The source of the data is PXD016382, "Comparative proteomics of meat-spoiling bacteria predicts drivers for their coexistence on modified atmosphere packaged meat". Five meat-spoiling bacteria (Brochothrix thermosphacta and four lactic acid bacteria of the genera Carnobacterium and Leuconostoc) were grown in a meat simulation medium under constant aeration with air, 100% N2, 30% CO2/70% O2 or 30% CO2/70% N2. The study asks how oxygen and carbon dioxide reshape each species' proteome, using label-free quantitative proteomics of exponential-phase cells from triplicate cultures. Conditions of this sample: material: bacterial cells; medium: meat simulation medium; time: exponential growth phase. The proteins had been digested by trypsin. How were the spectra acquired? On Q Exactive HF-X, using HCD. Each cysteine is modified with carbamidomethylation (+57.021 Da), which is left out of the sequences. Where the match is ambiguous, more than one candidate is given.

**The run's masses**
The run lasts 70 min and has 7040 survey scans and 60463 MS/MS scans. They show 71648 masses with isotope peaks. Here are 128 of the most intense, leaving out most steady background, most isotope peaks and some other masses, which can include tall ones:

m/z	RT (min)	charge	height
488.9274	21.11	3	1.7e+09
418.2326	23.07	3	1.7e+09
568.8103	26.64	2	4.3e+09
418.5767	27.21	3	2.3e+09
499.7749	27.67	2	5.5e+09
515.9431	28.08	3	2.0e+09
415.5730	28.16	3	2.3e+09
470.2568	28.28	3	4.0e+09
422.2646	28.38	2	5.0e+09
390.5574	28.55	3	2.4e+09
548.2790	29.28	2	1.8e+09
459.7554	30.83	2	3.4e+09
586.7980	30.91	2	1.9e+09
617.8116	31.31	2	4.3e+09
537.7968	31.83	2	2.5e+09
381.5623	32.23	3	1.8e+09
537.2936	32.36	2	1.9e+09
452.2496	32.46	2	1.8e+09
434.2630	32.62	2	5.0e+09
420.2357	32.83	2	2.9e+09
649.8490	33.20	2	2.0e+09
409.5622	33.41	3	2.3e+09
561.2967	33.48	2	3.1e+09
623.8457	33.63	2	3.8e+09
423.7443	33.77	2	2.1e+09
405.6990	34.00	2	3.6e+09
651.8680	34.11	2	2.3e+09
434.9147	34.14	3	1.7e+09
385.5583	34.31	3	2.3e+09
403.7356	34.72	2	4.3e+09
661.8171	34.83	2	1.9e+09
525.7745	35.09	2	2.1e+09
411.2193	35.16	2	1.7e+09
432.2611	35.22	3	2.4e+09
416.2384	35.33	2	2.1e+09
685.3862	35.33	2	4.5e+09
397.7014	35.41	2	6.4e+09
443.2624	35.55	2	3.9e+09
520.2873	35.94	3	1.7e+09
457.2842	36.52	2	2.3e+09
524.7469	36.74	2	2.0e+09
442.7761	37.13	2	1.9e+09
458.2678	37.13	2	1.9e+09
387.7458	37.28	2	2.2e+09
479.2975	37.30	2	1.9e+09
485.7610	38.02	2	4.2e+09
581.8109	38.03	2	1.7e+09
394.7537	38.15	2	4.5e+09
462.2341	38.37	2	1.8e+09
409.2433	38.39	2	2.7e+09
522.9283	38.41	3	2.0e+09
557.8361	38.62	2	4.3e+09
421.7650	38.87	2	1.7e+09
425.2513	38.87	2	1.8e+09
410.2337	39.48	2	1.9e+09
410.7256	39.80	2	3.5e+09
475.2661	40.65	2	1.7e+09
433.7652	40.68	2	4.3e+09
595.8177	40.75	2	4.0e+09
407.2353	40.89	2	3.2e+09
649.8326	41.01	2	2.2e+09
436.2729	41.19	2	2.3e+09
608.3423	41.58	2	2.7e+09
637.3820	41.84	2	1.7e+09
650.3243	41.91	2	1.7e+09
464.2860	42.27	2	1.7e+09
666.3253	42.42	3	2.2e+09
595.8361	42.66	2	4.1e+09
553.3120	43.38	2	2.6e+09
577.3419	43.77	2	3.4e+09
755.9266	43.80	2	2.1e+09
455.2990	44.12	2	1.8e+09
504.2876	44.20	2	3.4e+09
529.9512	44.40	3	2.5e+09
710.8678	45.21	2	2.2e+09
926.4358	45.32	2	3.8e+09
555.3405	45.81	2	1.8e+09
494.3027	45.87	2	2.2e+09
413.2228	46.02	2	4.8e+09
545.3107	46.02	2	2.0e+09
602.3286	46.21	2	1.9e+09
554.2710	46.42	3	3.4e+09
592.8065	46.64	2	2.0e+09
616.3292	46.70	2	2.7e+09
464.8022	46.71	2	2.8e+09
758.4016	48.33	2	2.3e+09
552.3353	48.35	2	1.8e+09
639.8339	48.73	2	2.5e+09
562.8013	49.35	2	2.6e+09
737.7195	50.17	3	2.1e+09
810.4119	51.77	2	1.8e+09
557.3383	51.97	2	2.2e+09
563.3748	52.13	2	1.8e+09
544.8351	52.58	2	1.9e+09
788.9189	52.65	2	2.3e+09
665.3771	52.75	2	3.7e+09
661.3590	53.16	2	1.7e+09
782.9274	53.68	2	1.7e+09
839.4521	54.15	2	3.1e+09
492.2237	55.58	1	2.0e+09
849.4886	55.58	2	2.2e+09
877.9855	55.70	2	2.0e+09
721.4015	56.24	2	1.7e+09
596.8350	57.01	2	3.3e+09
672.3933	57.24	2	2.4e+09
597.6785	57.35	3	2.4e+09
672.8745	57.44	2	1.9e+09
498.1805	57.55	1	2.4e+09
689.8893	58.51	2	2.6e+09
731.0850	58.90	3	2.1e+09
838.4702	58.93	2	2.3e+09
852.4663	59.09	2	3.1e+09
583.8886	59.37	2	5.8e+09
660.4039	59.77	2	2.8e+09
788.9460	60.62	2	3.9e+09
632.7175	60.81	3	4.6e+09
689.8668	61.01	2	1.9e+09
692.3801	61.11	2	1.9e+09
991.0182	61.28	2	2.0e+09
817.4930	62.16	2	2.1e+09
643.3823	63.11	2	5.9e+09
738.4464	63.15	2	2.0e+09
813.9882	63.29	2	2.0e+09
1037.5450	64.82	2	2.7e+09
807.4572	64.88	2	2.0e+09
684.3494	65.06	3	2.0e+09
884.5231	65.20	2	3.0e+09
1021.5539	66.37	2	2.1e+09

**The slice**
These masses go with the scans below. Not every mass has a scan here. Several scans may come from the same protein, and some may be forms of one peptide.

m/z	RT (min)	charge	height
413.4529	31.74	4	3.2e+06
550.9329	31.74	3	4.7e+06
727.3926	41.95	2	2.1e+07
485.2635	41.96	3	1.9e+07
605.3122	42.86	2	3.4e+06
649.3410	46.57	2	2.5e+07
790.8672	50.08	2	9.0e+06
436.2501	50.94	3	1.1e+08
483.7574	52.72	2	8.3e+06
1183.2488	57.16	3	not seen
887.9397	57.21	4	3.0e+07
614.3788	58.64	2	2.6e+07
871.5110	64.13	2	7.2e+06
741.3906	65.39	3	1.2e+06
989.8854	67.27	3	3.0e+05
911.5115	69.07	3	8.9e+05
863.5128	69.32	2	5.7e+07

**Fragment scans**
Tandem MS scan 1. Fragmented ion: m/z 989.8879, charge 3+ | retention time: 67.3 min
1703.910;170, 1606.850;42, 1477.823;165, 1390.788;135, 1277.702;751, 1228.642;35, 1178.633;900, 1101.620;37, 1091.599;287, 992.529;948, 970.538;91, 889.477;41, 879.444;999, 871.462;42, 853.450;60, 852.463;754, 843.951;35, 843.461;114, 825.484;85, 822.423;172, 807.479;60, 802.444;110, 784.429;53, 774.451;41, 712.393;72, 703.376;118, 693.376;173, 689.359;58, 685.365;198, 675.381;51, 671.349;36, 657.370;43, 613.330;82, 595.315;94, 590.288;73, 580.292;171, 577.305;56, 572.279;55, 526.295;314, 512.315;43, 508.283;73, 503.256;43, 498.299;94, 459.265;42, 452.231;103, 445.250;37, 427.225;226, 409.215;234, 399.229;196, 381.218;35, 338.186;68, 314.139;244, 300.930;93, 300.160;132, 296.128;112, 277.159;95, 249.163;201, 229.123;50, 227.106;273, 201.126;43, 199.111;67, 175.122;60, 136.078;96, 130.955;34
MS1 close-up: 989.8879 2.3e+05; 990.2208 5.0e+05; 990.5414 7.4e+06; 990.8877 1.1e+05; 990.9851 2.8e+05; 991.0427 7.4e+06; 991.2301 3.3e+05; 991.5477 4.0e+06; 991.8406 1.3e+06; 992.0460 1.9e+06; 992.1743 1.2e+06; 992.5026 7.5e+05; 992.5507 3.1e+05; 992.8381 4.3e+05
Explained peaks:
807.479,y15++
1178.633,y22++
229.123,b2
300.160,b3
399.229,b4
512.315,b5
784.429,y8-NH3
381.218,b4-H2O
201.126,a2
Possible identities:
- DIAVLVNNEVTNATLEDIIKENAGGLLK with an M+1 precursor, probability 50%
From: Phenylalanine--tRNA ligase beta subunit (pheT, A0A1D2L887), if the peptide is right

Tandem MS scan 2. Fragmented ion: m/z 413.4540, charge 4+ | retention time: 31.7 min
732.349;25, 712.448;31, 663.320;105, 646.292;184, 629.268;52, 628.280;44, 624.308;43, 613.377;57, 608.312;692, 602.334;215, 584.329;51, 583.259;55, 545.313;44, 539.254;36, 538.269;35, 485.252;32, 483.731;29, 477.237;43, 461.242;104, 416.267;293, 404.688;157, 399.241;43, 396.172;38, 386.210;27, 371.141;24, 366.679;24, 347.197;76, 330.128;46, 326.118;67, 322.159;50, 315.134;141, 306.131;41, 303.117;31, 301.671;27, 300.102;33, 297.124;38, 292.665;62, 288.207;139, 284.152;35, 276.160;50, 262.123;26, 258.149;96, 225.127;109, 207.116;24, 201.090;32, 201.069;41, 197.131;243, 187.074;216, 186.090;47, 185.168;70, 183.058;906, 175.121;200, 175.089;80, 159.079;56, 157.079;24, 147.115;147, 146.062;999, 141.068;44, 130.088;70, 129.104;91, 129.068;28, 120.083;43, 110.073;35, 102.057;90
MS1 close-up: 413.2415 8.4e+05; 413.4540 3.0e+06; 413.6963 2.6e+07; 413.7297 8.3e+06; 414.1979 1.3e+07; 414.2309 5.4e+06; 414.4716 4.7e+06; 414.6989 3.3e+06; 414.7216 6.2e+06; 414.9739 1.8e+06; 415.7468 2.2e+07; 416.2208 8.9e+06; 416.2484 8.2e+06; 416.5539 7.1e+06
Explained peaks:
175.121,y1
538.269,y4
732.349,y6
366.679,y6++
483.731,y8++
485.252,b4
102.057,imm E
110.073,imm H
120.083,imm F
Possible identities:
- AREQAESFGHSFER, probability 90%
From: Endoribonuclease YbeY (rnrY, A0A1D2KAJ2)

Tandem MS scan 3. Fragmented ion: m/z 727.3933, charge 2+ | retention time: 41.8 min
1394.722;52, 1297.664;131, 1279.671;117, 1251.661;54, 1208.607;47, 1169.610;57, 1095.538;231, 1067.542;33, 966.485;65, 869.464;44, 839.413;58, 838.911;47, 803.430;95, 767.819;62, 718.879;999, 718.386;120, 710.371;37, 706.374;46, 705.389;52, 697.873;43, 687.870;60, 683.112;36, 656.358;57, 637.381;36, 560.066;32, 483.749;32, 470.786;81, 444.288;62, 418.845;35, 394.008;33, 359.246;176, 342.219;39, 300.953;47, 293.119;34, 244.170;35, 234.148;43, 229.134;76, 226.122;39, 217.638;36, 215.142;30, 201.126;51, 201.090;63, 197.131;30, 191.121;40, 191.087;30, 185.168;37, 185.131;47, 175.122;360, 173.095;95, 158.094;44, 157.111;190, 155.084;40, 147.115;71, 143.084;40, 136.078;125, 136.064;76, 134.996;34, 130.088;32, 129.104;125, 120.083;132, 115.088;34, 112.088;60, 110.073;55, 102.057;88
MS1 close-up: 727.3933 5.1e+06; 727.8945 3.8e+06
Explained peaks:
175.122,y1
359.246,y3
869.464,y7
1169.610,y10
1297.664,y11
656.358,b6
803.430,b7
966.485,b8
483.749,b8++
1095.538,b9
1208.607,b10
1279.671,b11
157.111,y1-H2O
158.094,y1-NH3
229.134,y2-NH3
342.219,y3-NH3
1067.542,a9
1251.661,a11
718.386,precursor-H2O++
718.879,precursor-NH3++
185.131,internal-IA
293.119,internal-YE
102.057,imm E
112.088,imm R-NH3
120.083,imm F
136.078,imm Y
Possible identities:
- RQSNVAFYEIAR, probability 99%
From: Phenylalanine--tRNA ligase beta subunit (pheT, A0A1D2L887)

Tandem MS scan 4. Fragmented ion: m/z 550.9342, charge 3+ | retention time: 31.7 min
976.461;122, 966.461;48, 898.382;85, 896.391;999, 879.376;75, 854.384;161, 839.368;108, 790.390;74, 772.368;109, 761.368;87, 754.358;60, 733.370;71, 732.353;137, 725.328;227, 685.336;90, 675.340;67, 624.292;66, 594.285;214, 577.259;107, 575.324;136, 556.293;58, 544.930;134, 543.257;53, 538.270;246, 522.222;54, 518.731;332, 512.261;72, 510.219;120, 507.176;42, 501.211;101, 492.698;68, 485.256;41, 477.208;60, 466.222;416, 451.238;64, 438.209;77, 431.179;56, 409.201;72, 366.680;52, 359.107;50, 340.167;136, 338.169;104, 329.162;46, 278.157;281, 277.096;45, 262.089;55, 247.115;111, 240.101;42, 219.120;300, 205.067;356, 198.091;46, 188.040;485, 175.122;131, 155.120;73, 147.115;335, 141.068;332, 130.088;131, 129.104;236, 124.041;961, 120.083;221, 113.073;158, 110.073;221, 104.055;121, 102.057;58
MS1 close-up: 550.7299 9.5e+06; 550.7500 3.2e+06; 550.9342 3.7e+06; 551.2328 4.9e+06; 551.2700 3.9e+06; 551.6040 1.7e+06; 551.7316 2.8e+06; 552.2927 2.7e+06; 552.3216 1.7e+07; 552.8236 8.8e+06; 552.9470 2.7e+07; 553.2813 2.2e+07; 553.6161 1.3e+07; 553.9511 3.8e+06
The same neutral mass as scan 2, in a different charge state and at about the same time. Shared peaks include that scan's b4, y1, y4, y6 and y6++.
Explained peaks:
175.122,y1
451.238,y3
538.270,y4
338.169,y5++
732.353,y6
366.680,y6++
966.461,y8
485.256,b4
556.293,b5
685.336,b6
772.368,b7
976.461,b9
329.162,y5-H2O++
340.167,b3-NH3
754.358,b7-H2O
544.930,precursor-H2O+++
102.057,imm E
110.073,imm H
120.083,imm F
Possible identities:
- AREQAESFGHSFER, probability 99%
From: Endoribonuclease YbeY (rnrY, A0A1D2KAJ2)
Likely interfering peptide: GM[Oxidation]GNMQGMMK, 2+, precursor 550.73. Ions: y1 147.115, b2 205.067, b3 262.089, y2 278.157, y3 409.201, y4 466.222, b5 507.176, y5 594.285, y6 725.328, y7 839.368, y8 896.391

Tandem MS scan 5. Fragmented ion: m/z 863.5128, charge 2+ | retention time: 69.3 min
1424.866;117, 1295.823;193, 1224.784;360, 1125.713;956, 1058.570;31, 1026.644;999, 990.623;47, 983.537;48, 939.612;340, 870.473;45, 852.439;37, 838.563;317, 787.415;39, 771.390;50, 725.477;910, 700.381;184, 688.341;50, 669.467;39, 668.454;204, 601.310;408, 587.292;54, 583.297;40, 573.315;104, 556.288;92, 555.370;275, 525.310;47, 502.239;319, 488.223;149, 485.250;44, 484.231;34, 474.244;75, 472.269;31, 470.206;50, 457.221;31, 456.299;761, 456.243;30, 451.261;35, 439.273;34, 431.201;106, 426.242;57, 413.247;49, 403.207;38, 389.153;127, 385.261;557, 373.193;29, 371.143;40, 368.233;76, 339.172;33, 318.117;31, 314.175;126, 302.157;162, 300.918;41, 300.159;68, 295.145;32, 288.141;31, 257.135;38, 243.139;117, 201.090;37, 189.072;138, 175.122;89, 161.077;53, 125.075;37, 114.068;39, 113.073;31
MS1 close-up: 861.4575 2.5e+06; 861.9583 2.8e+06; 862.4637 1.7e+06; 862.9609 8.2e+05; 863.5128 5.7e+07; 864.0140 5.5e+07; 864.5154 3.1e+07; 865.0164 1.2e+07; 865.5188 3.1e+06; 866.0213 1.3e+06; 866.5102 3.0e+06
Explained peaks:
175.122,y1
385.261,y3
456.299,y4
555.370,y5
668.454,y6
725.477,y7
838.563,y8
939.612,y9
1026.644,y10
1125.713,y11
1224.784,y12
1295.823,y13
1424.866,y14
189.072,b2
302.157,b3
431.201,b4
502.239,b5
601.310,b6
700.381,b7
787.415,b8
1058.570,b11
368.233,y3-NH3
439.273,y4-NH3
484.231,b5-H2O
583.297,b6-H2O
983.537,b10-H2O
161.077,a2
403.207,a4
474.244,a5
573.315,a6
201.090,internal-EA
243.139,internal-IE
300.159,internal-EAV
314.175,internal-IEA
413.247,internal-IEAV
Possible identities:
- GMIEAVVSTLGLVAPLR, probability 99%
From: Phenylalanine--tRNA ligase beta subunit (pheT, A0A1D2L887)

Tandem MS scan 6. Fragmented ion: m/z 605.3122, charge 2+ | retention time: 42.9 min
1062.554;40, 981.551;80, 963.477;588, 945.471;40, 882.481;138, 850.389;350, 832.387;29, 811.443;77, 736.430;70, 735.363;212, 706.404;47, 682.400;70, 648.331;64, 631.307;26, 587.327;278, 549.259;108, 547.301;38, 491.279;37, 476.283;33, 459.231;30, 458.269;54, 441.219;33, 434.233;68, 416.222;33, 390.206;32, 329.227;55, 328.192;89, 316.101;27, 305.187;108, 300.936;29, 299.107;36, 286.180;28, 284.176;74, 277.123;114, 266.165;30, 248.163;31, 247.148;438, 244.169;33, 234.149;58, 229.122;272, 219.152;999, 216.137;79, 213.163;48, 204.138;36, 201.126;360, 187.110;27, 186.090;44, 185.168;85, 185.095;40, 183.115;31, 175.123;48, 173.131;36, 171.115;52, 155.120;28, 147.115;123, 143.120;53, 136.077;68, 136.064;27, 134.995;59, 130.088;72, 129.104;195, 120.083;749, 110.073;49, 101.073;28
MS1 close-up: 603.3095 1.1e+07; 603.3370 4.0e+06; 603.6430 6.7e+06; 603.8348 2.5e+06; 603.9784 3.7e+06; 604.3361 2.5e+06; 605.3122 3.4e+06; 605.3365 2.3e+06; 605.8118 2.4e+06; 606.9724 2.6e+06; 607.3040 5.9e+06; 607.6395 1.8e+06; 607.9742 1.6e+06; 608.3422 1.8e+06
Explained peaks:
147.115,y1
204.138,y2
305.187,y3
434.233,y4
549.259,y5
648.331,y6
735.363,y7
850.389,y8
963.477,y9
1062.554,y10
247.148,b2
129.104,y1-H2O
130.088,y1-NH3
187.110,y2-NH3
416.222,y4-H2O
631.307,y6-NH3
832.387,y8-H2O
945.471,y9-H2O
219.152,a2
185.168,internal-VI-CO
213.163,internal-VI
120.083,imm F
Possible identities:
- FVIDSVDETGK, probability 99%
From: Endoribonuclease YbeY (rnrY, A0A1D2KAJ2)
Likely interfering peptide: DIVAEGIDIHK, 2+, precursor 605.34. Ions: b2 229.122, y2 284.176, b3 328.192, y6 682.400, y7 811.443, y8 882.481, y9 981.551

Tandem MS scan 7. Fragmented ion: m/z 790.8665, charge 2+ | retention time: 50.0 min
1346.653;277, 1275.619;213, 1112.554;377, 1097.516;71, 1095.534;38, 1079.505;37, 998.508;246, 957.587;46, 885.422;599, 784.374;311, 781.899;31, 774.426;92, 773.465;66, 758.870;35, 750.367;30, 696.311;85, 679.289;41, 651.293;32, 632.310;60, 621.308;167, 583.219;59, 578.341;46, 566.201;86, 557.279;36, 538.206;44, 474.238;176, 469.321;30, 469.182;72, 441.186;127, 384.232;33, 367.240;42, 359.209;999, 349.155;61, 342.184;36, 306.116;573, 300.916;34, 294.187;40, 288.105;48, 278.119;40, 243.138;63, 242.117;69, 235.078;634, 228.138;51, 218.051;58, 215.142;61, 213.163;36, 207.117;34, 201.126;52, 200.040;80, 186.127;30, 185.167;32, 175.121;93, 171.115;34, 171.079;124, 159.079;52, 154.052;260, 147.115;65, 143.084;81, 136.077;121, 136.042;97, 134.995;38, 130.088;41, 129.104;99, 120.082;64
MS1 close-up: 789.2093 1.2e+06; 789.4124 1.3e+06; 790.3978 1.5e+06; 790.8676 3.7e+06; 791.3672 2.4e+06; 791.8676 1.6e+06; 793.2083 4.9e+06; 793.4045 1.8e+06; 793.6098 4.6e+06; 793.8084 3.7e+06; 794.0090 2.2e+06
Explained peaks:
175.121,y1
359.209,y3
474.238,y4
621.308,y5
784.374,y6
885.422,y7
998.508,y8
1112.554,y9
1275.619,y10
1346.653,y11
235.078,b2
306.116,b3
469.182,b4
696.311,b6
342.184,y3-NH3
1095.534,y9-NH3
171.079,b2-CH4SO
242.117,b3-CH4SO
288.105,b3-H2O
566.201,b5-NH3
632.310,b6-CH4SO
679.289,b6-NH3
278.119,a3
441.186,a4
758.870,precursor-CH4SO++
215.142,internal-LT
228.138,internal-NL
349.155,internal-AYN
120.082,imm F
136.077,imm Y
Possible identities:
- SM[Oxidation]AYNLTYFDPSR, probability 99%
From: Phenylalanine--tRNA ligase beta subunit (pheT, A0A1D2L887)

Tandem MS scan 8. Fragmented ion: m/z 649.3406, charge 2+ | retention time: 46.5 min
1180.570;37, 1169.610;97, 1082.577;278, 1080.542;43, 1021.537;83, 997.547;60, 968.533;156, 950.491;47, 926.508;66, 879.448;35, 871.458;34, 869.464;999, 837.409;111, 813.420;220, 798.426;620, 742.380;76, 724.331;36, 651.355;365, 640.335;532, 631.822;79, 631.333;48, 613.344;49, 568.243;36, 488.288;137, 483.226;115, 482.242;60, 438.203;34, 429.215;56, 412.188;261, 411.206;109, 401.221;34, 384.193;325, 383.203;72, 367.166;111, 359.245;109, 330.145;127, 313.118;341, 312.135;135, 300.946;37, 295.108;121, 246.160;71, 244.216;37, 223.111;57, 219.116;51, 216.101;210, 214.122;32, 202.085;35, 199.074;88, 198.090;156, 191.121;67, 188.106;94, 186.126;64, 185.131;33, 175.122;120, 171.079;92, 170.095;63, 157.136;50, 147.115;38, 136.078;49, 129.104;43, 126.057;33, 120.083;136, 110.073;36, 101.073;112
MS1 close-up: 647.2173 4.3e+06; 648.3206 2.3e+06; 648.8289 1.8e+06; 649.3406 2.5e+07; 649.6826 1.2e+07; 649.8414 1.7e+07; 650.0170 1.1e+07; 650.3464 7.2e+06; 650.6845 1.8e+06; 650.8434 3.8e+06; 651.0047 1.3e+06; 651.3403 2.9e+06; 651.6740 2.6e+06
Against scan 3, this peptide measures about 156.11 Da lighter. The peaks in common include that scan's y1, y3, y7 and y10.
Explained peaks:
175.122,y1
246.160,y2
359.245,y3
488.288,y4
651.355,y5
798.426,y6
869.464,y7
968.533,y8
1082.577,y9
1169.610,y10
216.101,b2
330.145,b3
429.215,b4
198.090,b2-H2O
199.074,b2-NH3
312.135,b3-H2O
313.118,b3-NH3
411.206,b4-H2O
412.188,b4-NH3
482.242,b5-H2O
483.226,b5-NH3
101.073,a1
188.106,a2
401.221,a4
640.335,precursor-H2O++
157.136,internal-IA-CO
185.131,internal-IA
186.126,internal-NV-CO
191.121,internal-AF-CO
202.085,internal-SN
214.122,internal-NV
219.116,internal-AF
120.083,imm F
136.078,imm Y
Possible identities:
- QSNVAFYEIAR, probability 99%
From: Phenylalanine--tRNA ligase beta subunit (pheT, A0A1D2L887)

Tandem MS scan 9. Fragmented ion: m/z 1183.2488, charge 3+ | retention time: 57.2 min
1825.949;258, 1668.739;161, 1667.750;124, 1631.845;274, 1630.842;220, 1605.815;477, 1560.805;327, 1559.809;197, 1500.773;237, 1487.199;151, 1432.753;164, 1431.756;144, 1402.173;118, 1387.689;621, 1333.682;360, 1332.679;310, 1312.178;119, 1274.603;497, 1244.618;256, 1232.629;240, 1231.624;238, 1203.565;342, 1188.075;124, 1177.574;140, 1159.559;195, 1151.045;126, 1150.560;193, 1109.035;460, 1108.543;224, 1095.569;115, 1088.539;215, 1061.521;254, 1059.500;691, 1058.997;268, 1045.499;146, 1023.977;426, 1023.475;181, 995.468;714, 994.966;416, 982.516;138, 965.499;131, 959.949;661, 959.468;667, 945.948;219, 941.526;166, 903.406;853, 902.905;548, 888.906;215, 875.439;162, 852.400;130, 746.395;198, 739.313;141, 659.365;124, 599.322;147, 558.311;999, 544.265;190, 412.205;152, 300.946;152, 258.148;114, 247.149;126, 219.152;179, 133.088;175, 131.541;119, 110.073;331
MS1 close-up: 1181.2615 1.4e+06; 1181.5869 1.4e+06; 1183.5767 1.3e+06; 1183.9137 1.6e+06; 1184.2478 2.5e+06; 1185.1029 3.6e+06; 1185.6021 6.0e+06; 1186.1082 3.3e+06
Explained peaks:
558.311,y4
659.365,y5
746.395,y6
875.439,y7
1061.521,y8
1231.624,y10
1332.679,y11
1431.756,y12
1559.809,y14
1630.842,y15
247.149,b2
1667.750,b14
902.905,b15++
994.966,b17++
1023.475,b18++
1058.997,b19++
258.148,y2-NH3
1487.199,b27-NH3++
219.152,a2
1177.574,precursor-NH3+++
412.205,internal-PWQ
110.073,imm H
903.406,b15++ M+1
995.468,b17++ M+1
1023.977,b18++ M+1
1232.629,y10 M+1
1333.682,y11 M+1
1432.753,y12 M+1
1560.805,y14 M+1
1631.845,y15 M+1
1668.739,b14 M+1
Possible identities:
- VFYGNETDRPTEEEHLAGAVTGLWESTPWQK, probability 90%
From: Phenylalanine--tRNA ligase beta subunit (pheT, A0A1D2L887)

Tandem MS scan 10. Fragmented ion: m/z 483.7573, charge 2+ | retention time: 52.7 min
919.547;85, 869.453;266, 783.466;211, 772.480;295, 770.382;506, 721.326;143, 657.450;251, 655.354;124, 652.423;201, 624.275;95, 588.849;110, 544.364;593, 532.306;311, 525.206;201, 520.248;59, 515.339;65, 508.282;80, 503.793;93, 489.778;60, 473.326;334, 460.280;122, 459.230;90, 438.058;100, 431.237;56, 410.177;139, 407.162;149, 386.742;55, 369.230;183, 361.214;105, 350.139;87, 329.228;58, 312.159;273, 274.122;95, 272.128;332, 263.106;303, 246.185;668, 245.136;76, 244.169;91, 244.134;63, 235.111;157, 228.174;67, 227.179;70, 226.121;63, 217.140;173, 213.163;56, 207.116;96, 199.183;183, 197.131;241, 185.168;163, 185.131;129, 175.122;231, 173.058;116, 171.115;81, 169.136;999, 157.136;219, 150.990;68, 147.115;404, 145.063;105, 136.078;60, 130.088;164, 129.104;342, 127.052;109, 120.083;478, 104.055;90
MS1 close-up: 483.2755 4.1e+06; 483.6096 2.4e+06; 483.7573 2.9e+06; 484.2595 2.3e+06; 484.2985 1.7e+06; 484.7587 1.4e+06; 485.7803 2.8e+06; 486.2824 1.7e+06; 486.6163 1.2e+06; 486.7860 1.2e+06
Explained peaks:
147.115,y1
246.185,y2
361.214,y3
508.282,y4
655.354,y5
770.382,y6
869.453,y7
197.131,b2
312.159,b3
459.230,b4
721.326,b6
129.104,y1-H2O
130.088,y1-NH3
228.174,y2-H2O
169.136,a2
431.237,a4
410.177,internal-DFF
525.206,internal-DFFD
120.083,imm F
Possible identities:
- PVDFFDVK, probability 99%
From: Phenylalanine--tRNA ligase beta subunit (pheT, A0A1D2L887)

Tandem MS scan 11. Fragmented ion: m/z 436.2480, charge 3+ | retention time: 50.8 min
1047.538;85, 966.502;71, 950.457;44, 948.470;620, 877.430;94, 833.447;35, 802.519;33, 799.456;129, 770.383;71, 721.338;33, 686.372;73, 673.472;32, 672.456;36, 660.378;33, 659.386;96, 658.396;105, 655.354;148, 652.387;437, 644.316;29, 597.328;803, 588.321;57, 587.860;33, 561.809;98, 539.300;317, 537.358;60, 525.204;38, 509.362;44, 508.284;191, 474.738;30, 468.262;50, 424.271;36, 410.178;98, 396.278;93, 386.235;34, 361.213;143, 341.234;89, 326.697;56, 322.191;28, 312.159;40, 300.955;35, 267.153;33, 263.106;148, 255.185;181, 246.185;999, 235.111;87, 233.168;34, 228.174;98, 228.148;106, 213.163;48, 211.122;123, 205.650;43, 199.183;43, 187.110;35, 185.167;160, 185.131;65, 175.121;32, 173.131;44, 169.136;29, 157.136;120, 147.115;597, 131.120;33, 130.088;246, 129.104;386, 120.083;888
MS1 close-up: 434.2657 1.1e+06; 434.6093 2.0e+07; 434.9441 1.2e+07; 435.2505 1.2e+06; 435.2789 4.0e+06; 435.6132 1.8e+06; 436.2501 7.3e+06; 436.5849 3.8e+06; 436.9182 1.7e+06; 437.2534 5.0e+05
Against scan 10, this peptide measures about 340.22 Da heavier. The peaks in common include that scan's y1, y2, y3, y4, y5 and y6. Moved by the same mass: that scan's b2 to 537.358 (b5 here), b3 to 652.387 (b6 here), b4 to 799.456 (b7 here).
Explained peaks:
147.115,y1
246.185,y2
361.213,y3
508.284,y4
655.354,y5
770.383,y6
966.502,y8
561.809,y9++
597.328,y10++
185.131,b2
341.234,b3
537.358,b5
652.387,b6
326.697,b6++
799.456,b7
129.104,y1-H2O
130.088,y1-NH3
228.174,y2-H2O
588.321,y10-H2O++
157.136,a2
509.362,a5
228.148,internal-AR
235.111,internal-DF-CO
263.106,internal-DF
312.159,internal-PVD
410.178,internal-DFF
424.271,internal-ARPV
468.262,internal-RPVD
525.204,internal-DFFD
120.083,imm F
Possible identities:
- IARPVDFFDVK, probability 99%
From: Phenylalanine--tRNA ligase beta subunit (pheT, A0A1D2L887)

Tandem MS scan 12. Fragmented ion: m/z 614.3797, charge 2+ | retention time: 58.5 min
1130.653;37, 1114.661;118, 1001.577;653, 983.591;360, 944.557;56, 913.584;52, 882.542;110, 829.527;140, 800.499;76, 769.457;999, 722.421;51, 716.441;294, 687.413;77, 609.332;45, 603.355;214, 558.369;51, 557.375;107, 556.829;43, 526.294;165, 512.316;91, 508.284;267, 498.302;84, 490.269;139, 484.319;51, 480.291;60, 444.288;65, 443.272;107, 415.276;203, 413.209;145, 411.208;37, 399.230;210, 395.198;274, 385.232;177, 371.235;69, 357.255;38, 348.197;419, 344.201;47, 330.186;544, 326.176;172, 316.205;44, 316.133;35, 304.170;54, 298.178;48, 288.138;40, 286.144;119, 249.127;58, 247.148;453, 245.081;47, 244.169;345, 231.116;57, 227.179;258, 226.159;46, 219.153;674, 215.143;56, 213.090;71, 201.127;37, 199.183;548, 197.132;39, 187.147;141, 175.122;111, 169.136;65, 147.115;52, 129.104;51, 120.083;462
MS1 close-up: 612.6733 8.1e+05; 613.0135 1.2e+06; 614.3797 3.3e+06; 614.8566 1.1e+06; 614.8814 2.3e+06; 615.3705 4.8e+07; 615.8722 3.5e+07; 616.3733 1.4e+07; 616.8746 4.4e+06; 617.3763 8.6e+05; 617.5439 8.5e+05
Explained peaks:
175.122,y1
490.269,y4
603.355,y5
716.441,y6
829.527,y7
944.557,y8
1001.577,y9
1114.661,y10
227.179,b2
399.230,b4
512.316,b5
199.183,a2
371.235,a4
484.319,a5
286.144,internal-LGD
Possible identities:
- ILGDIIISIDR, probability 99%
From: Endoribonuclease YbeY (rnrY, A0A1D2KAJ2)
Likely interfering peptide: VFTIPDISIPK, 2+, precursor 615.37. Ions: y1 147.115, y2 244.169, b2 247.148, b3 348.197, y3 357.255, y4 444.288, y5 557.375, y7 769.457, y8 882.542, y9 983.591

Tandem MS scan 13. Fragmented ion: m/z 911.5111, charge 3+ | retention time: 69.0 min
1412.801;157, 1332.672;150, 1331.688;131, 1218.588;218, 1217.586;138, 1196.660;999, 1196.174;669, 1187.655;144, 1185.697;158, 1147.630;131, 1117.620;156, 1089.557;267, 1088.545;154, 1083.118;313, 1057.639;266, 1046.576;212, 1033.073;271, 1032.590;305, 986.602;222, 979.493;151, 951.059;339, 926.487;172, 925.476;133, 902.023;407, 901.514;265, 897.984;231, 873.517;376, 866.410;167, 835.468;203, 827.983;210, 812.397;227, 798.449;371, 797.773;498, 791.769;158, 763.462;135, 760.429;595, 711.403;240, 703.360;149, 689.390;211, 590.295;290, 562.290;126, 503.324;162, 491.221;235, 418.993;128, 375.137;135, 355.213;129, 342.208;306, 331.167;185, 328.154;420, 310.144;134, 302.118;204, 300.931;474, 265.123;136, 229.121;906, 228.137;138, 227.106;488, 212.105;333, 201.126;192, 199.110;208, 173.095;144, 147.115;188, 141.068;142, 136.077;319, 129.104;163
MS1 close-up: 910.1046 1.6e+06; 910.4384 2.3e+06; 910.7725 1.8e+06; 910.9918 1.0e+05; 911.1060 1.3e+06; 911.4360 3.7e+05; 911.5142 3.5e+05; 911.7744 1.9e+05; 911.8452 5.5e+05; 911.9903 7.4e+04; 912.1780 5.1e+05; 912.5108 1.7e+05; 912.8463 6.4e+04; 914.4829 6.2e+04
Explained peaks:
147.115,y1
503.324,y4
689.390,y6
760.429,y7
873.517,y8
986.602,y9
1057.639,y10
1185.697,y11
763.462,y14++
827.983,y15++
901.514,y16++
951.059,y17++
1032.590,y18++
1083.118,y19++
1147.630,y20++
1196.174,y21++
797.773,y21+++
835.468,y22+++
229.121,b2
342.208,b3
129.104,y1-H2O
1187.655,y21-NH3++
201.126,a2
310.144,internal-PET-H2O
328.154,internal-PET
491.221,internal-PETY
136.077,imm Y
902.023,y16++ M+1
Possible identities:
- LDLPETYVFELNLQALLAADKVEK, probability 99%
From: Phenylalanine--tRNA ligase beta subunit (pheT, A0A1D2L887)

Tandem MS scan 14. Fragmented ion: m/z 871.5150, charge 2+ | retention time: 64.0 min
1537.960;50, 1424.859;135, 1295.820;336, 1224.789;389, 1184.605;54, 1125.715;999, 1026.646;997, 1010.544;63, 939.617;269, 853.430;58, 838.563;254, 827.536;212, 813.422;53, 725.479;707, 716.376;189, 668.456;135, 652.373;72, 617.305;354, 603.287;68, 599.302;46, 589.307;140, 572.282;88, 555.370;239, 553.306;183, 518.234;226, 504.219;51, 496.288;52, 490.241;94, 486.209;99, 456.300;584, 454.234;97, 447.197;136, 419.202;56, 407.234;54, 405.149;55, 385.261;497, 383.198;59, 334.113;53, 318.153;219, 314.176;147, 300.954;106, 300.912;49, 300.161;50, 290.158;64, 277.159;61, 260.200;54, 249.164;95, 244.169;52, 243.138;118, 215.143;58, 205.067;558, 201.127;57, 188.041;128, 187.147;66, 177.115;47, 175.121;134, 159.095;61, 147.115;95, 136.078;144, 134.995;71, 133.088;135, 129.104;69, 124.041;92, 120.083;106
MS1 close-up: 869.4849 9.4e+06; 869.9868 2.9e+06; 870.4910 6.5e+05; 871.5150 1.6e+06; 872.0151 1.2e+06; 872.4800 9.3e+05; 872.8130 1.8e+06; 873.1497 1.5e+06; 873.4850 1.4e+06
Compared with scan 5, the neutral mass is about 16.00 Da heavier. Recurring here: scan 5's y7, y8, y9, y10, y11, y12, y13 and y14. Shifted by that mass: scan 5's b3 to 318.153, b4 to 447.197, b5 to 518.234, b6 to 617.305, b7 to 716.376.
Explained peaks:
175.121,y1
385.261,y3
456.300,y4
555.370,y5
668.456,y6
725.479,y7
838.563,y8
939.617,y9
1026.646,y10
1125.715,y11
1224.789,y12
1295.820,y13
1424.859,y14
1537.960,y15
205.067,b2
318.153,b3
447.197,b4
518.234,b5
617.305,b6
716.376,b7
383.198,b4-CH4SO
454.234,b5-CH4SO
553.306,b6-CH4SO
652.373,b7-CH4SO
290.158,a3
419.202,a4
490.241,a5
589.307,a6
187.147,internal-TL-CO
215.143,internal-TL
243.138,internal-IE
300.161,internal-EAV
314.176,internal-IEA
Possible identities:
- GM[Oxidation]IEAVVSTLGLVAPLR, probability 99%
From: Phenylalanine--tRNA ligase beta subunit (pheT, A0A1D2L887)

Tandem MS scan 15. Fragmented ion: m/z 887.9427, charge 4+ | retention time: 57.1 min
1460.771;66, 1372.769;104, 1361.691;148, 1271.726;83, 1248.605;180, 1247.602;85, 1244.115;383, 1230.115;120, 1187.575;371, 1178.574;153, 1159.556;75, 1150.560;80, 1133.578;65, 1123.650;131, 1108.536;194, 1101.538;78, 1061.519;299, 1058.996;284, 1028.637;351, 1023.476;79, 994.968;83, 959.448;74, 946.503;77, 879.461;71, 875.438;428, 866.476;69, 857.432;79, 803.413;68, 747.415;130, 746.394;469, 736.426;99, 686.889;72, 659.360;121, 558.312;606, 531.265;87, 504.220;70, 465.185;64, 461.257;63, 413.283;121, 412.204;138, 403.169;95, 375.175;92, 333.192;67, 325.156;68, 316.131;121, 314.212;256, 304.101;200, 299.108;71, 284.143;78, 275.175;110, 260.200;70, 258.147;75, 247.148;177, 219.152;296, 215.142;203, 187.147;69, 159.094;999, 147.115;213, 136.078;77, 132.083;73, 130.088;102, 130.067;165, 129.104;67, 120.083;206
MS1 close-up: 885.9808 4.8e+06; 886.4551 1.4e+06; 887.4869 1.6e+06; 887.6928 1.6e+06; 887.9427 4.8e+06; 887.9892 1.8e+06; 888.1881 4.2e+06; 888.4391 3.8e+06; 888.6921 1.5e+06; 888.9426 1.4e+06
Explained peaks:
147.115,y1
275.175,y2
461.257,y3
558.312,y4
659.360,y5
746.394,y6
875.438,y7
1061.519,y8
531.265,y8++
247.148,b2
959.448,b16++
994.968,b17++
1023.476,b18++
1058.996,b19++
1108.536,b20++
1187.575,b22++
1244.115,b23++
129.104,y1-H2O
130.088,y1-NH3
258.147,y2-NH3
857.432,y7-H2O
219.152,a2
284.143,internal-PW
316.131,internal-WE
403.169,internal-WES
412.204,internal-PWQ
504.220,internal-WEST
120.083,imm F
136.078,imm Y
159.094,imm W
Possible identities:
- VFYGNETDRPTEEEHLAGAVTGLWESTPWQK with an M+1 precursor, probability 90%
From: Phenylalanine--tRNA ligase beta subunit (pheT, A0A1D2L887)

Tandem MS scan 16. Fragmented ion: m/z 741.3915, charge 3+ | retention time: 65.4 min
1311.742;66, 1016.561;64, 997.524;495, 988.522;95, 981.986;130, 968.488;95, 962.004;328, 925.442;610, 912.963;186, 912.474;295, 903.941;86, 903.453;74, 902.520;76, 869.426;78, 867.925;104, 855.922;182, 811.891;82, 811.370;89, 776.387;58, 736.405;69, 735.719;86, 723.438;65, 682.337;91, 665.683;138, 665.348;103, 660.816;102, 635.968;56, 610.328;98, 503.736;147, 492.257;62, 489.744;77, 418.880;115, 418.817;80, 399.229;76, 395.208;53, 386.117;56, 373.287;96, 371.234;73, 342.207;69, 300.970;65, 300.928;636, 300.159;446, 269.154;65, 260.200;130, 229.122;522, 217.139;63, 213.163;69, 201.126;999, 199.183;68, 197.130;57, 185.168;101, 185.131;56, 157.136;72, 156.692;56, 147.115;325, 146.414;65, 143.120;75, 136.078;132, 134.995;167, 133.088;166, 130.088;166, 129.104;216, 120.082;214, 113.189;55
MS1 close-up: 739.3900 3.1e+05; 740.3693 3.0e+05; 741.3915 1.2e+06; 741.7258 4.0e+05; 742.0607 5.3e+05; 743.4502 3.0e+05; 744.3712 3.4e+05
Explained peaks: -
Possible identities: no reliable match

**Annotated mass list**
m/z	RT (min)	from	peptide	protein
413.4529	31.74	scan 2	AREQAESFGHSFER	rnrY
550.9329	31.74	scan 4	AREQAESFGHSFER	rnrY
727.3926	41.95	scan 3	RQSNVAFYEIAR	pheT
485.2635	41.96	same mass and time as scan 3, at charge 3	RQSNVAFYEIAR	pheT
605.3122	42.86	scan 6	FVIDSVDETGK	rnrY
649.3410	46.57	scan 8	QSNVAFYEIAR	pheT
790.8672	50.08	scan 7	SM[Oxidation]AYNLTYFDPSR	pheT
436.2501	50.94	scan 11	IARPVDFFDVK	pheT
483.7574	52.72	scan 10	PVDFFDVK	pheT
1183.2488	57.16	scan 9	VFYGNETDRPTEEEHLAGAVTGLWESTPWQK	pheT
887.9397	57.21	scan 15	VFYGNETDRPTEEEHLAGAVTGLWESTPWQK with an M+1 precursor	pheT
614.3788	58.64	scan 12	ILGDIIISIDR	rnrY
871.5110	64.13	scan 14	GM[Oxidation]IEAVVSTLGLVAPLR	pheT
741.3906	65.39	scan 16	no label	-
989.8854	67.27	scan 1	DIAVLVNNEVTNATLEDIIKENAGGLLK with an M+1 precursor (uncertain)	pheT, if the peptide is right
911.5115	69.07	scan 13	LDLPETYVFELNLQALLAADKVEK	pheT
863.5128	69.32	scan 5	GMIEAVVSTLGLVAPLR	pheT

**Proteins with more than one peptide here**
- Scans 2, 4, 6 and 12: 3 peptides of Endoribonuclease YbeY (rnrY, A0A1D2KAJ2). These scans cover residues 3-13 and 93-117 of its 160 residues.
- Scans 3, 5, 7, 8, 9, 10, 11, 13, 14 and 15: 8 peptides of Phenylalanine--tRNA ligase beta subunit (pheT, A0A1D2L887). These scans cover residues 573-643, 681-704 and 764-776 of its 802 residues. Scan 1 may belong here too.